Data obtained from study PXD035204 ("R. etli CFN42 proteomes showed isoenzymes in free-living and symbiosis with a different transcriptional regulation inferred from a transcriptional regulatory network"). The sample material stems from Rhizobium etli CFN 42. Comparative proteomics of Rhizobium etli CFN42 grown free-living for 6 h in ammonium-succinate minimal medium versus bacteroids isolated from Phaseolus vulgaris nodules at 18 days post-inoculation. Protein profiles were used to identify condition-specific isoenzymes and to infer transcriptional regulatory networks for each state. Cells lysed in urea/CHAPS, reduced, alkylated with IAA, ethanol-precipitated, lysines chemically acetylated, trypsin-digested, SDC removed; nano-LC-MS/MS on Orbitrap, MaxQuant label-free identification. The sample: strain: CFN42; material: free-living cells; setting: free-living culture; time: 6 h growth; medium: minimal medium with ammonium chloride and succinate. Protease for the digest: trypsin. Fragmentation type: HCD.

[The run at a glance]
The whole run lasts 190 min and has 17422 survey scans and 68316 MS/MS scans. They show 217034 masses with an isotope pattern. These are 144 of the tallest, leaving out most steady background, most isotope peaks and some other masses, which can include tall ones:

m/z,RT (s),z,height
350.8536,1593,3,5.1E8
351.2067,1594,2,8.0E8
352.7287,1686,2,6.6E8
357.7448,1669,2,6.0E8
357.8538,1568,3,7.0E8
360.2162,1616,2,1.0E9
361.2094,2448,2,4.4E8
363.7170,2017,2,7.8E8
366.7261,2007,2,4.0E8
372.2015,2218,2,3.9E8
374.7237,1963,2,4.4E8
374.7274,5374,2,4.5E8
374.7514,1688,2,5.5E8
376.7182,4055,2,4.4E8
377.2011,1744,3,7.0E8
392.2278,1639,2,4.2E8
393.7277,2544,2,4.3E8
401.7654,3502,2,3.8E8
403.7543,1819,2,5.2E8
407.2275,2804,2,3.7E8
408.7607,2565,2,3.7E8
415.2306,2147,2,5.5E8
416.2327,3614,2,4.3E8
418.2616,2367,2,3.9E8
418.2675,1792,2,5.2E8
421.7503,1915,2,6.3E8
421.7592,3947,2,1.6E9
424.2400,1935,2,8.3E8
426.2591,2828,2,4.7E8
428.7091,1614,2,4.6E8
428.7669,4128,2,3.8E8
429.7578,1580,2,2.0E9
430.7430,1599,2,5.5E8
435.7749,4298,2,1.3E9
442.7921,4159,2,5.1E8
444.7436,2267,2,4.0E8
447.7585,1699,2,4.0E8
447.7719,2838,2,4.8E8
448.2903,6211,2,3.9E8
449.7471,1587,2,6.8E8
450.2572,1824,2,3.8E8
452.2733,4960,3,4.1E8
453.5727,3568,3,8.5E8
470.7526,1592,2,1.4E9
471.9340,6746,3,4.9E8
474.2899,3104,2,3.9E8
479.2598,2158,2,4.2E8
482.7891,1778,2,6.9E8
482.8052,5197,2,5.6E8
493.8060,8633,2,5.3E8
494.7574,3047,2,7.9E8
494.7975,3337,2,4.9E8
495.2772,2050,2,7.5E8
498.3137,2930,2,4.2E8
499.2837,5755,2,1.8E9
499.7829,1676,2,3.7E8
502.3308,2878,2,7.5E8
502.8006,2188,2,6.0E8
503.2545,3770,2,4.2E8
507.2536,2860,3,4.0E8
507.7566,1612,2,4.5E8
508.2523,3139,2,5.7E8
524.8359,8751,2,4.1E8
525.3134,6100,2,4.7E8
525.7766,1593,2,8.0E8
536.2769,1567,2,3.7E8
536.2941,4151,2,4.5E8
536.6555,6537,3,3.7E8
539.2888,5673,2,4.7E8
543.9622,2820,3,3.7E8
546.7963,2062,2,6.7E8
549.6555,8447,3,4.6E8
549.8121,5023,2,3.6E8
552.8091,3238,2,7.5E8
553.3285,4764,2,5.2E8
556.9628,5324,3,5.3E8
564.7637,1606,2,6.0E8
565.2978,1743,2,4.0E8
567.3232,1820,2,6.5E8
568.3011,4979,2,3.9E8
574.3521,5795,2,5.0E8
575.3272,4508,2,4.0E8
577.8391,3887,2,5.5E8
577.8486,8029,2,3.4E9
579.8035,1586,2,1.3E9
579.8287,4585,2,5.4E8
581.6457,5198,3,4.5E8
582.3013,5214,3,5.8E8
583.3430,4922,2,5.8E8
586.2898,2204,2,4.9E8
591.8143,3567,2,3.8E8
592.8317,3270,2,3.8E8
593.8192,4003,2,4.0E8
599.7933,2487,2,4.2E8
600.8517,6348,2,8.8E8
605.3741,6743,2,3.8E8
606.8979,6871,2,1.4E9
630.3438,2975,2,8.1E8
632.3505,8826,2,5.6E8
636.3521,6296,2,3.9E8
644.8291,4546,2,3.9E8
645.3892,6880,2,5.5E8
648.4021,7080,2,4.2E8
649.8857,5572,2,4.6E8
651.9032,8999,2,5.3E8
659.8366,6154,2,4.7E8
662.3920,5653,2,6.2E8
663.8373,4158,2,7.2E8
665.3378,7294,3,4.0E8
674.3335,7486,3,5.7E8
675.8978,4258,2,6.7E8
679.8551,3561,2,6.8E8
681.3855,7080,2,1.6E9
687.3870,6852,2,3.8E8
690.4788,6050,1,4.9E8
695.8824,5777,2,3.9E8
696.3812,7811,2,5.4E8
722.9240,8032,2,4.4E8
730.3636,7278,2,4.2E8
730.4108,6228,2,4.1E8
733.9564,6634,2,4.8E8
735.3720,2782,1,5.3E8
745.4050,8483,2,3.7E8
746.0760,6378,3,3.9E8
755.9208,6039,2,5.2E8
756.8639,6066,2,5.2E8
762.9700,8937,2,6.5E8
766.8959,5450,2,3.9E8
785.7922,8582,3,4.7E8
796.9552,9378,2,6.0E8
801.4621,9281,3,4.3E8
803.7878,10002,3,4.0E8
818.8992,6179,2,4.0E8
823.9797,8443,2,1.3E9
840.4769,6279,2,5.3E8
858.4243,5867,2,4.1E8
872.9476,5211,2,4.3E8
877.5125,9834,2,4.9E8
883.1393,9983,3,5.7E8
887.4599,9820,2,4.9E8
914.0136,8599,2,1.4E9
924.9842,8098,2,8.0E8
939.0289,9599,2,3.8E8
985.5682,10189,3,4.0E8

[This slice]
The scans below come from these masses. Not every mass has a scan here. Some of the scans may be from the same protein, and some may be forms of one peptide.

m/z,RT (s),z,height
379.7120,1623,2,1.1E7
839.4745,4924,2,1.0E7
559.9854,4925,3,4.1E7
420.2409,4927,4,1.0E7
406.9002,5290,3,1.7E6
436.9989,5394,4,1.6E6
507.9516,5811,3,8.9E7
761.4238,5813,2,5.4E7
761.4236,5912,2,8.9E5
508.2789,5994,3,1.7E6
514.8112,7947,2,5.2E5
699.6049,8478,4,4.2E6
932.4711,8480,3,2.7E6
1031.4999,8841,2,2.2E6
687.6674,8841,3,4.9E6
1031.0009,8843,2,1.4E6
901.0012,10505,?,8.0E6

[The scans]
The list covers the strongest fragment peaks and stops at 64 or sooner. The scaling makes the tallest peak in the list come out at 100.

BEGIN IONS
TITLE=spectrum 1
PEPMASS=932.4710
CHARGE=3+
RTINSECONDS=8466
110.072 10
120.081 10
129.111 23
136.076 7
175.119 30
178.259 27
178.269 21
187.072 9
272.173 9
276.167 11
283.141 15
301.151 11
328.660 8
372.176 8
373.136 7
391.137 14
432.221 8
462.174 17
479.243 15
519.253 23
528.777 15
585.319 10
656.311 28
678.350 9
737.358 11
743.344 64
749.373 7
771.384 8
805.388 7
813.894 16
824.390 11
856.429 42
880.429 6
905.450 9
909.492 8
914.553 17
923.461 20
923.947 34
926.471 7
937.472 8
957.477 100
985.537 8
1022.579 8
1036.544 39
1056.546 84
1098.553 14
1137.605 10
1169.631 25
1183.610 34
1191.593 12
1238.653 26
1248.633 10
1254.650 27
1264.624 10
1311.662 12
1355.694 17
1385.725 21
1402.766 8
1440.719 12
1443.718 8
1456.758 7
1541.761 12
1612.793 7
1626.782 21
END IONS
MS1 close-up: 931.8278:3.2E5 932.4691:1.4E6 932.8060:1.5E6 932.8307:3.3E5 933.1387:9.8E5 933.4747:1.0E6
Putative peptide: GGSVIGEHSVLFAGEGEIVTLSHSAADR
Estimated confidence: 0.99
From: 4-hydroxy-tetrahydrodipicolinate reductase (dapB, Q2KDU1)
Assigned peaks: 110.072 [imm. H] | 120.081 [imm. F] | 175.119 [y1] | 187.072 [GE internal] | 283.141 [b4-H2O] | 301.151 [b4] | 328.660 [y6^2] | 372.176 [y7^2] | 373.136 [GEGE internal] | 432.221 [y4] | 479.243 [y9^2] | 519.253 [y5] | 528.777 [y10^2] | 585.319 [y11^2] | 656.311 [y6] | 678.350 [y13^2] | 737.358 [b8] | 743.344 [y7] | 749.373 [b16^2] | 771.384 [y15^2] | 813.894 [b17^2] | 824.390 [b9] | 856.429 [y8] | 880.429 [y17^2] | 905.450 [b10-H2O] | 923.461 [b10] | 926.471 [parent-H2O^3] | 957.477 [y9] | 1036.544 [b11] | 1056.546 [y10] | 1098.553 [y21^2] | 1169.631 [y11] | 1183.610 [b12] | 1191.593 [y23^2] | 1254.650 [b13] | 1311.662 [b14] | 1355.694 [y13] | 1440.719 [b15] | 1541.761 [y15] | 1612.793 [y16] | 1626.782 [b17]

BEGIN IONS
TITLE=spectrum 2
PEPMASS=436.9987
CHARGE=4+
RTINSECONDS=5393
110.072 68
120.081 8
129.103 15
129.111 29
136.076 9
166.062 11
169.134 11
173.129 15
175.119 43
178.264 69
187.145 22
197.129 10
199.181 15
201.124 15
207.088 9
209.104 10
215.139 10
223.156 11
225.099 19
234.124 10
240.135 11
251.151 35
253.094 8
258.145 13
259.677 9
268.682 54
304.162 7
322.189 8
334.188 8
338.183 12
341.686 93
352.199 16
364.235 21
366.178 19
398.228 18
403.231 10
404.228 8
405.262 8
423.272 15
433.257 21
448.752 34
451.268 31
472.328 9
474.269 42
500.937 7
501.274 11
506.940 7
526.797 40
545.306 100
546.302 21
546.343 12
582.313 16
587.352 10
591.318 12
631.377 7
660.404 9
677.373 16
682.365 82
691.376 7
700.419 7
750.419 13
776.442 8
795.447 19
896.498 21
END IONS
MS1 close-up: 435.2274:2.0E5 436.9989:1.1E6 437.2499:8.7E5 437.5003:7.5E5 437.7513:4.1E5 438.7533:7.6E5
Putative peptide: LIHSIEGVTLHAAVER
Estimated confidence: 0.99
From: 4-hydroxy-tetrahydrodipicolinate reductase (dapB, Q2KDU1)
Assigned peaks: 110.072 [imm. H] | 173.129 [SI-CO internal] | 175.119 [y1] | 187.145 [TL-CO internal] | 197.129 [TL-H2O internal] | 199.181 [a2] | 201.124 [SI internal] | 207.088 [HS-H2O internal] | 209.104 [HA internal] | 215.139 [TL internal] | 223.156 [IH-CO internal] | 225.099 [HS internal] | 240.135 [GVT-H2O internal] | 251.151 [IH internal] | 258.145 [GVT internal] | 304.162 [y2] | 322.189 [LHA internal] | 334.188 [TLH-H2O internal] | 338.183 [IHS internal] | 341.686 [y6^2] | 352.199 [TLH internal] | 364.235 [b3] | 398.228 [y7^2] | 403.231 [y3] | 423.272 [a4] | 433.257 [b4-H2O] | 448.752 [y8^2] | 451.268 [b4] | 474.269 [y4] | 506.940 [y14^3] | 526.797 [y10^2] | 545.306 [y5] | 546.343 [b5-H2O] | 582.313 [y11-H2O^2] | 591.318 [y11^2] | 682.365 [y6] | 691.376 [y13^2] | 750.419 [b7] | 795.447 [y7] | 896.498 [y8]

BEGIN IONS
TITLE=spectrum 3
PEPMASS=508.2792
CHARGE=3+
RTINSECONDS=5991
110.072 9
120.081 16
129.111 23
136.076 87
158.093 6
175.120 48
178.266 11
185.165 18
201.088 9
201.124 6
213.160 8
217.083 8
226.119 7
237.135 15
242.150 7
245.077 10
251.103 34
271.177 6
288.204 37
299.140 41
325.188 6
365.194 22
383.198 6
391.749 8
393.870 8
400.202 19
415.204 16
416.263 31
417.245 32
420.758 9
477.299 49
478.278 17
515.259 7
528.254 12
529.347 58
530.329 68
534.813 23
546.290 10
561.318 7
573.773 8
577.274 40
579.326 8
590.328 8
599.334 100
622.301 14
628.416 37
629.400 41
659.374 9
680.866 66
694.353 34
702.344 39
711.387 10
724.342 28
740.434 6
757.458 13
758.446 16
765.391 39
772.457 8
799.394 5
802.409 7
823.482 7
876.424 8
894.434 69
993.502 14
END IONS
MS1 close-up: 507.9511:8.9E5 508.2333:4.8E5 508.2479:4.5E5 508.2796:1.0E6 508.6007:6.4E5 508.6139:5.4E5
Putative peptide: VHQLTDAEVLQ(+0.98)IR
Estimated confidence: 0.95
From: Small ribosomal subunit protein uS13 (rpsM, Q2K9J4)
Assigned peaks: 110.072 [imm. H] | 158.093 [y1-NH3] | 175.120 [y1] | 237.135 [b2] | 271.177 [y2-NH3] | 288.204 [y2] | 365.194 [b3] | 383.198 [b7^2] | 417.245 [y3] | 478.278 [b4] | 530.329 [y4] | 561.318 [b5-H2O] | 579.326 [b5] | 629.400 [y5] | 694.353 [b6] | 740.434 [y6-H2O] | 758.446 [y6] | 765.391 [b7] | 876.424 [b8-H2O] | 894.434 [b8] | 993.502 [b9]

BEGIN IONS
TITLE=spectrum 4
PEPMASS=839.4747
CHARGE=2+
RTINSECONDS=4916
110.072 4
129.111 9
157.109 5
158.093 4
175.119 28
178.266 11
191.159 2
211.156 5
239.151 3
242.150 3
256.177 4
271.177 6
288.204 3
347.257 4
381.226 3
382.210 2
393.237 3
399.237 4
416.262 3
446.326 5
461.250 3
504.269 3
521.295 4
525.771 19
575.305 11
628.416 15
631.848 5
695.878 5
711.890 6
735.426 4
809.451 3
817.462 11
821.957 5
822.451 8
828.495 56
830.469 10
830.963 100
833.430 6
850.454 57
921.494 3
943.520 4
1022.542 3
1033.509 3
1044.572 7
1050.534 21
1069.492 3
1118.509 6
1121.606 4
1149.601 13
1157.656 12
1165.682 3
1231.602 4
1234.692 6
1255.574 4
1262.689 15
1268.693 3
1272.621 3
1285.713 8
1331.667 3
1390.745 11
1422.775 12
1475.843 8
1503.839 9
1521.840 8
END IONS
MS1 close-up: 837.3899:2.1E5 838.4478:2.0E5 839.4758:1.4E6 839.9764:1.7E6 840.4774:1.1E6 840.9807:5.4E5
Putative peptide: RVHQLTDAEVLQIR
Estimated confidence: 0.99
From: Small ribosomal subunit protein uS13 (rpsM, Q2K9J4)
Assigned peaks: 110.072 [imm. H] | 157.109 [y1-H2O] | 158.093 [y1-NH3] | 175.119 [y1] | 239.151 [b2-NH3] | 242.150 [QL internal] | 256.177 [b2] | 271.177 [y2-NH3] | 288.204 [y2] | 393.237 [b3] | 399.237 [y3-NH3] | 416.262 [y3] | 461.250 [b8^2] | 504.269 [b4-NH3] | 521.295 [b4] | 525.771 [b9^2] | 575.305 [b10^2] | 628.416 [y5] | 631.848 [b11^2] | 695.878 [b12^2] | 711.890 [y12^2] | 735.426 [b6] | 828.495 [y7] | 830.469 [parent-H2O^2] | 830.963 [parent-NH3^2] | 833.430 [b7-NH3] | 850.454 [b7] | 921.494 [b8] | 943.520 [y8] | 1022.542 [a9] | 1033.509 [b9-NH3] | 1044.572 [y9] | 1050.534 [b9] | 1121.606 [a10] | 1149.601 [b10] | 1157.656 [y10] | 1234.692 [a11] | 1262.689 [b11] | 1268.693 [y11-NH3] | 1285.713 [y11] | 1390.745 [b12] | 1422.775 [y12] | 1475.843 [a13] | 1503.839 [b13] | 1521.840 [y13]

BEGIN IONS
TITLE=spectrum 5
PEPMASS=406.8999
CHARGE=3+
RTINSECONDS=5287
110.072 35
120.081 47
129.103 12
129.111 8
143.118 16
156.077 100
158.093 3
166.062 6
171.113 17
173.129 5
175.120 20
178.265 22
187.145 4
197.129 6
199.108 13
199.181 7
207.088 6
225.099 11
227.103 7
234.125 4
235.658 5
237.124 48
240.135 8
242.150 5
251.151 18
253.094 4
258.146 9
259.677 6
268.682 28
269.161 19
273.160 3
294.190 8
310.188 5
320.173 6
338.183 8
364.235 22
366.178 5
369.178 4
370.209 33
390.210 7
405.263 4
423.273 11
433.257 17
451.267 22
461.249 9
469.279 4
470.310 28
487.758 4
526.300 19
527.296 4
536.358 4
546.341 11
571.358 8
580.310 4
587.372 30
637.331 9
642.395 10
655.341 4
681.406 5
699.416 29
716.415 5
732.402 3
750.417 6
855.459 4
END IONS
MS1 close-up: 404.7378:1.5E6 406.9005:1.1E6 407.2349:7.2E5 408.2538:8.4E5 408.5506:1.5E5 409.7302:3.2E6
Against scan 2, this peptide measures about 526.29 Da lighter. Shared peaks include scan 2's b3, b4 and b7. Shifted by that mass: scan 2's y6 to 156.077 (y1 here), y7 to 269.161 (y2 here), y8 to 370.209 (y3 here).
Putative peptide: LIHSIEGVTLH
Estimated confidence: 0.95
From: 4-hydroxy-tetrahydrodipicolinate reductase (dapB, Q2KDU1)
Assigned peaks: 110.072 [imm. H] | 156.077 [y1] | 199.181 [a2] | 240.135 [GVT-H2O internal] | 251.151 [y2-H2O] | 258.146 [GVT internal] | 269.161 [y2] | 320.173 [IHS-H2O internal] | 338.183 [IHS internal] | 364.235 [b3] | 370.209 [y3] | 423.273 [a4] | 433.257 [b4-H2O] | 451.267 [b4] | 469.279 [y4] | 487.758 [y9-H2O^2] | 526.300 [y5] | 546.341 [b5-H2O] | 637.331 [y6-H2O] | 655.341 [y6] | 732.402 [b7-H2O] | 750.417 [b7] | 855.459 [y8]

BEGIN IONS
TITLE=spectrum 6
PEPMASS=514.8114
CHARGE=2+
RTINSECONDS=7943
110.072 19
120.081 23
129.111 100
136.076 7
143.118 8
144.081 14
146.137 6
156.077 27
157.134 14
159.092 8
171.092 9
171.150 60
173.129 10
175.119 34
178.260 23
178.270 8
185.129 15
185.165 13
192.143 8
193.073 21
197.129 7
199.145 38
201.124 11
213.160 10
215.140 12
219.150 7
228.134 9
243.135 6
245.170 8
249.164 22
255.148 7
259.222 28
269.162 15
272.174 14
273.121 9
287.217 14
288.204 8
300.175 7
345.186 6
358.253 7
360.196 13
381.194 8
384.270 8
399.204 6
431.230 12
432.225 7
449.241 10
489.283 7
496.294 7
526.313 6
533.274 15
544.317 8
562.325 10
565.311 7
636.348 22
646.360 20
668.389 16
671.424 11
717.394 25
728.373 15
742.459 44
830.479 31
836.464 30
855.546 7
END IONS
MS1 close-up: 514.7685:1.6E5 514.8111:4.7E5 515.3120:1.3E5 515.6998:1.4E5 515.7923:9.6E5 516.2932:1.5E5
Putative peptide: VVIALTYIH
Estimated confidence: 0.99
From: Small ribosomal subunit protein uS13 (rpsM, Q2K9J4)
Assigned peaks: 110.072 [imm. H] | 136.076 [imm. Y] | 156.077 [y1] | 171.150 [a2] | 199.145 [b2] | 269.162 [y2] | 432.225 [y3] | 449.241 [ALTY internal] | 533.274 [y4] | 646.360 [y5] | 717.394 [y6] | 742.459 [b7-H2O] | 830.479 [y7]

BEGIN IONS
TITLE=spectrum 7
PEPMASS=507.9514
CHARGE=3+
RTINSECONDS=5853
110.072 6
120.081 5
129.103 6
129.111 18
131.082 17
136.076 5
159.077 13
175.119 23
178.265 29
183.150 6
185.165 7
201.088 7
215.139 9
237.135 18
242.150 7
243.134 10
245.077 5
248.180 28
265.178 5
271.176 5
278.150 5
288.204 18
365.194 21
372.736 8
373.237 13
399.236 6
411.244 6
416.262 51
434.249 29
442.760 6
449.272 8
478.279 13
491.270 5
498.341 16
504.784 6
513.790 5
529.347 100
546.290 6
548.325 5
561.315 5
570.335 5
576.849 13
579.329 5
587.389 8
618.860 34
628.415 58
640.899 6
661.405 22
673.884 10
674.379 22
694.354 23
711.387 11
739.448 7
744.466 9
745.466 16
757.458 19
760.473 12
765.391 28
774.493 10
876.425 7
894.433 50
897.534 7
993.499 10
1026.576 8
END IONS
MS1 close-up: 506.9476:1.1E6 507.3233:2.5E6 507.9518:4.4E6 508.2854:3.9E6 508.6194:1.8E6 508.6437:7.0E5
Relative to scan 3, this peptide measures about 0.98 Da lighter. Shared peaks include scan 3's b4, b5, b6, b7, b8, b9, y1 and y2. Moved by the same mass: scan 3's y3 to 416.262, y4 to 529.347, y5 to 628.415, y6 to 757.458.
Putative peptide: VHQLTDAEVLQIR
Estimated confidence: 0.99
From: Small ribosomal subunit protein uS13 (rpsM, Q2K9J4)
Assigned peaks: 110.072 [imm. H] | 175.119 [y1] | 201.088 [AE internal] | 215.139 [LT internal] | 237.135 [b2] | 242.150 [QL internal] | 265.178 [y4^2] | 271.176 [y2-NH3] | 288.204 [y2] | 365.194 [b3] | 399.236 [y3-NH3] | 416.262 [y3] | 478.279 [b4] | 529.347 [y4] | 561.315 [b5-H2O] | 579.329 [b5] | 628.415 [y5] | 694.354 [b6] | 739.448 [y6-H2O] | 757.458 [y6] | 765.391 [b7] | 876.425 [b8-H2O] | 894.433 [b8] | 993.499 [b9]

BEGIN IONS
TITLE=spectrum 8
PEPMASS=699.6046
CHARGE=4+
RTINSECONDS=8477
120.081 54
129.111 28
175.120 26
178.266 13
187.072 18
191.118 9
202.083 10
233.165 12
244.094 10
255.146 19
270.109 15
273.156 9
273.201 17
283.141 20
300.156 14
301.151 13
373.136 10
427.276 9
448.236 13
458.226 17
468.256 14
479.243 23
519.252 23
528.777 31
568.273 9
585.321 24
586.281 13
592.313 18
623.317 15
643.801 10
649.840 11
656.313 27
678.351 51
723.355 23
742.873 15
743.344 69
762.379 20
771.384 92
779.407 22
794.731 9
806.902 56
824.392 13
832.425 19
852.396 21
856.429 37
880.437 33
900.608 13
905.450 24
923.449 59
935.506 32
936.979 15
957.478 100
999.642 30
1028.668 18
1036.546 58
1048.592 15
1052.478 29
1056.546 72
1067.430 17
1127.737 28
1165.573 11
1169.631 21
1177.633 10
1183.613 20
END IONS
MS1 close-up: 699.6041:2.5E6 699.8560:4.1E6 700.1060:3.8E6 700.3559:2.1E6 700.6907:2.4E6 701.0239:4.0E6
The same neutral mass as scan 1, at another charge and at about the same time. Shared peaks include that scan's y9^2, y10, y10^2, y11, y11^2, y13^2, y15^2 and y17^2.
Putative peptide: GGSVIGEHSVLFAGEGEIVTLSHSAADR
Estimated confidence: 0.99
From: 4-hydroxy-tetrahydrodipicolinate reductase (dapB, Q2KDU1)
Assigned peaks: 120.081 [imm. F] | 175.120 [y1] | 187.072 [GE internal] | 202.083 [b3] | 244.094 [GEG internal] | 273.156 [a4] | 283.141 [b4-H2O] | 300.156 [IGE internal] | 301.151 [b4] | 373.136 [GEGE internal] | 479.243 [y9^2] | 519.252 [y5] | 528.777 [y10^2] | 585.321 [y11^2] | 592.313 [b12^2] | 649.840 [y12^2] | 656.313 [y6] | 678.351 [y13^2] | 742.873 [y14^2] | 743.344 [y7] | 762.379 [y15-H2O^2] | 771.384 [y15^2] | 794.731 [y23^3] | 806.902 [y16^2] | 824.392 [b9] | 832.425 [y24^3] | 856.429 [y8] | 880.437 [y17^2] | 905.450 [b10-H2O] | 936.979 [y18^2] | 957.478 [y9] | 1036.546 [b11] | 1056.546 [y10] | 1169.631 [y11] | 1183.613 [b12]

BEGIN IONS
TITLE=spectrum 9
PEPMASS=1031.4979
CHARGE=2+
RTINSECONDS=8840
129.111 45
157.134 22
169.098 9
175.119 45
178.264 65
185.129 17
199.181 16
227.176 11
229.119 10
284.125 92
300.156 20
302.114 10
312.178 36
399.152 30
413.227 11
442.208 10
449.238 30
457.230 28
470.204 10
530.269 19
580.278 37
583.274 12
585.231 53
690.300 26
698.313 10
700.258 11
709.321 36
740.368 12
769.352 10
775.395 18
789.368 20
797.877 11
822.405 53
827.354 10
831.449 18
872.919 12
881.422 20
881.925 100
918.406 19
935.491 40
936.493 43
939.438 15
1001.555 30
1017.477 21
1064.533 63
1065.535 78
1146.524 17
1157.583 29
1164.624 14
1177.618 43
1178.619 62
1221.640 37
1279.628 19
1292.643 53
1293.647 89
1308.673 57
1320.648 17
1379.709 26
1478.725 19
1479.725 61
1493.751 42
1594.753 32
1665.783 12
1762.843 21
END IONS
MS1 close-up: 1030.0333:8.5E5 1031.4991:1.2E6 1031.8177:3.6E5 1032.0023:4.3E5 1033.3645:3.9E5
Putative peptide: ALDPADWDIEILEMHHR with an M+1 precursor
Estimated confidence: 0.99
From: 4-hydroxy-tetrahydrodipicolinate reductase (dapB, Q2KDU1)
Assigned peaks: 157.134 [a2] | 175.119 [y1] | 185.129 [b2] | 284.125 [DPA internal] | 300.156 [b3] | 312.178 [y2] | 399.152 [DPAD internal] | 449.238 [y3] | 470.204 [PADW internal] | 580.278 [y4] | 583.274 [b6] | 585.231 [PADWD internal] | 698.313 [PADWDI internal] | 709.321 [y5] | 769.352 [b7] | 822.405 [y6] | 872.919 [y14-NH3^2] | 881.422 [y14^2] | 881.925 [y14^2 iso1] | 935.491 [y7] | 936.493 [y7 iso1] | 1064.533 [y8] | 1065.535 [y8 iso1] | 1177.618 [y9] | 1178.619 [y9 iso1] | 1292.643 [y10] | 1293.647 [y10 iso1] | 1478.725 [y11] | 1479.725 [y11 iso1] | 1594.753 [b14-H2O]

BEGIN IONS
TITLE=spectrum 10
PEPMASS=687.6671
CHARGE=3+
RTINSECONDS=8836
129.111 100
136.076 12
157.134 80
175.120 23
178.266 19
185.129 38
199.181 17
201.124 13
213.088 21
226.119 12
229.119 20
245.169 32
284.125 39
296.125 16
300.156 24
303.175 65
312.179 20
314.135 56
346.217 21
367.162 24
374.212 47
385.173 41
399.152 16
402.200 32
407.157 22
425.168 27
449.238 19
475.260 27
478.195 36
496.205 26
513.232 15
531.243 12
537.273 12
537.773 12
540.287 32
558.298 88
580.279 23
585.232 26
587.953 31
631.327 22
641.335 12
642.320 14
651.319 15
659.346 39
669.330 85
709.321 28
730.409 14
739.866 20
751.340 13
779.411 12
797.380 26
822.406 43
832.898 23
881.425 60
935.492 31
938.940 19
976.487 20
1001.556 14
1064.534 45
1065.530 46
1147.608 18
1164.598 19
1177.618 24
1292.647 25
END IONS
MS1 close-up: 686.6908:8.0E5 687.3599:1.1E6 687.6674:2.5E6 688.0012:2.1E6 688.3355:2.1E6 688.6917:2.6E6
Putative peptide: ALDPADWDIEILEMHHR
Estimated confidence: 0.99
From: 4-hydroxy-tetrahydrodipicolinate reductase (dapB, Q2KDU1)
Assigned peaks: 157.134 [a2] | 175.120 [y1] | 185.129 [b2] | 284.125 [DPA internal] | 300.156 [b3] | 312.179 [y2] | 399.152 [DPAD internal] | 449.238 [y3] | 580.279 [y4] | 585.232 [PADWD internal] | 587.953 [y14^3] | 709.321 [y5] | 739.866 [y11^2] | 751.340 [b7-H2O] | 797.380 [y12^2] | 822.406 [y6] | 832.898 [y13^2] | 881.425 [y14^2] | 935.492 [y7] | 938.940 [y15^2] | 1064.534 [y8] | 1065.530 [y8 iso1] | 1177.618 [y9] | 1292.647 [y10]

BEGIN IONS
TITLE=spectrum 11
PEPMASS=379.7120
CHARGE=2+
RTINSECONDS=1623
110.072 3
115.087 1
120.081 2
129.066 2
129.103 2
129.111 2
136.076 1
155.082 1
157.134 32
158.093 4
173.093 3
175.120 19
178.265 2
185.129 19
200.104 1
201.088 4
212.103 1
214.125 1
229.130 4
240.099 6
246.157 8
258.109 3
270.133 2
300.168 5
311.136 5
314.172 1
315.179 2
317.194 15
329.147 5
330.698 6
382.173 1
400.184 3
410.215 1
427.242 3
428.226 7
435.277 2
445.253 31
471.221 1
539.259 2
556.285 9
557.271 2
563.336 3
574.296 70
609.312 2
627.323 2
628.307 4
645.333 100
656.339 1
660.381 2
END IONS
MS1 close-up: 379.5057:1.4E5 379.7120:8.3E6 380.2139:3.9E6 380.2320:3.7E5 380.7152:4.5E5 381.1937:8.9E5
Putative peptide: IAEQAAR
Estimated confidence: 0.50
Alternative assignments: LAEQAAR 0.50
From: 4-hydroxy-tetrahydrodipicolinate reductase (dapB, Q2KDU1)
Assigned peaks, assuming the first: 157.134 [a2] | 158.093 [y1-NH3] | 173.093 [AE-CO internal] | 175.120 [y1] | 185.129 [b2] | 200.104 [QA internal] | 201.088 [AE internal] | 229.130 [y2-NH3] | 240.099 [EQ-H2O internal] | 246.157 [y2] | 258.109 [EQ internal] | 300.168 [y3-NH3] | 311.136 [AEQ-H2O internal] | 314.172 [b3] | 317.194 [y3] | 329.147 [AEQ internal] | 400.184 [AEQA internal] | 427.242 [y4-H2O] | 428.226 [y4-NH3] | 445.253 [y4] | 556.285 [y5-H2O] | 557.271 [y5-NH3] | 574.296 [y5] | 627.323 [y6-H2O] | 628.307 [y6-NH3] | 645.333 [y6]

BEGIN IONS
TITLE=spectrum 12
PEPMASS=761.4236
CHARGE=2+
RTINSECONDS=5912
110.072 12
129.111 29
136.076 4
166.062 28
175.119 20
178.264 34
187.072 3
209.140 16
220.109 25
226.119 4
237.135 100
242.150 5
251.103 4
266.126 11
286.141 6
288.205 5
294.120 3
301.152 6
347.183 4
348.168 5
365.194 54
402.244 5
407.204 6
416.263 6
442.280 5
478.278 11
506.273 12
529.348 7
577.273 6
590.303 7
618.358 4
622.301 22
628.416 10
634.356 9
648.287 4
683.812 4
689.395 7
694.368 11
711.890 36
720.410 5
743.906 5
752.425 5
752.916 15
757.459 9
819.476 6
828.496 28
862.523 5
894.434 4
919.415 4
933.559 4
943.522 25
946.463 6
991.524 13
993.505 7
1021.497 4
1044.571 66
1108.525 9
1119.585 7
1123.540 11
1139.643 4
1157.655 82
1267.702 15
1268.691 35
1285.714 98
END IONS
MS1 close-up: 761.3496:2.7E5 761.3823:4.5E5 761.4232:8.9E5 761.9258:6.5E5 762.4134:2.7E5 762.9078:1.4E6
Same neutral mass as scan 7, in a different charge state. Shared peaks include that scan's b8, b9, y1, y2, y3, y4, y5 and y6.
Putative peptide: VHQLTDAEVLQIR
Estimated confidence: 0.99
From: Small ribosomal subunit protein uS13 (rpsM, Q2K9J4)
Assigned peaks: 110.072 [imm. H] | 175.119 [y1] | 187.072 [DA internal] | 209.140 [a2] | 237.135 [b2] | 242.150 [QL internal] | 266.126 [HQ internal] | 288.205 [y2] | 347.183 [b3-H2O] | 348.168 [b3-NH3] | 365.194 [b3] | 416.263 [y3] | 478.278 [b4] | 529.348 [y4] | 628.416 [y5] | 634.356 [y11-H2O^2] | 711.890 [y12^2] | 752.425 [parent-H2O^2] | 752.916 [parent-NH3^2] | 757.459 [y6] | 828.496 [y7] | 894.434 [b8] | 943.522 [y8] | 993.505 [b9] | 1044.571 [y9] | 1139.643 [y10-H2O] | 1157.655 [y10] | 1267.702 [y11-H2O] | 1268.691 [y11-NH3] | 1285.714 [y11]

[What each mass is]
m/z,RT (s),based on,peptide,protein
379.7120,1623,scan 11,IAEQAAR (I or L uncertain),dapB
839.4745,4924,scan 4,RVHQLTDAEVLQIR,rpsM
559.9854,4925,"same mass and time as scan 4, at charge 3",RVHQLTDAEVLQIR,rpsM
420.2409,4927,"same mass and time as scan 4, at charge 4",RVHQLTDAEVLQIR,rpsM
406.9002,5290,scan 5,LIHSIEGVTLH,dapB
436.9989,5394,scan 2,LIHSIEGVTLHAAVER,dapB
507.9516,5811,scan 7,VHQLTDAEVLQIR,rpsM
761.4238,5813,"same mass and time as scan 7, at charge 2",VHQLTDAEVLQIR,rpsM
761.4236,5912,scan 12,VHQLTDAEVLQIR,rpsM
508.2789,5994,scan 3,VHQLTDAEVLQ(+0.98)IR,rpsM
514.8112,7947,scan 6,VVIALTYIH,rpsM
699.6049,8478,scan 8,GGSVIGEHSVLFAGEGEIVTLSHSAADR,dapB
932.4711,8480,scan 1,GGSVIGEHSVLFAGEGEIVTLSHSAADR,dapB
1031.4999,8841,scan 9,ALDPADWDIEILEMHHR with an M+1 precursor,dapB
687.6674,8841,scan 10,ALDPADWDIEILEMHHR,dapB
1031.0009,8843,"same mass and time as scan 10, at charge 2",ALDPADWDIEILEMHHR,dapB
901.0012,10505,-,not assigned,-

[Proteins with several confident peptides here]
- Scans 1, 2, 5, 8, 9, 10 and 11: 5 peptides of 4-hydroxy-tetrahydrodipicolinate reductase (dapB, Q2KDU1). These scans cover residues 24-39, 139-162 and 214-241 of its 274 residues.
- Scans 3, 4, 6, 7 and 12: 3 peptides of Small ribosomal subunit protein uS13 (rpsM, Q2K9J4). These scans cover residues 15-23 and 44-57 of its 122 residues.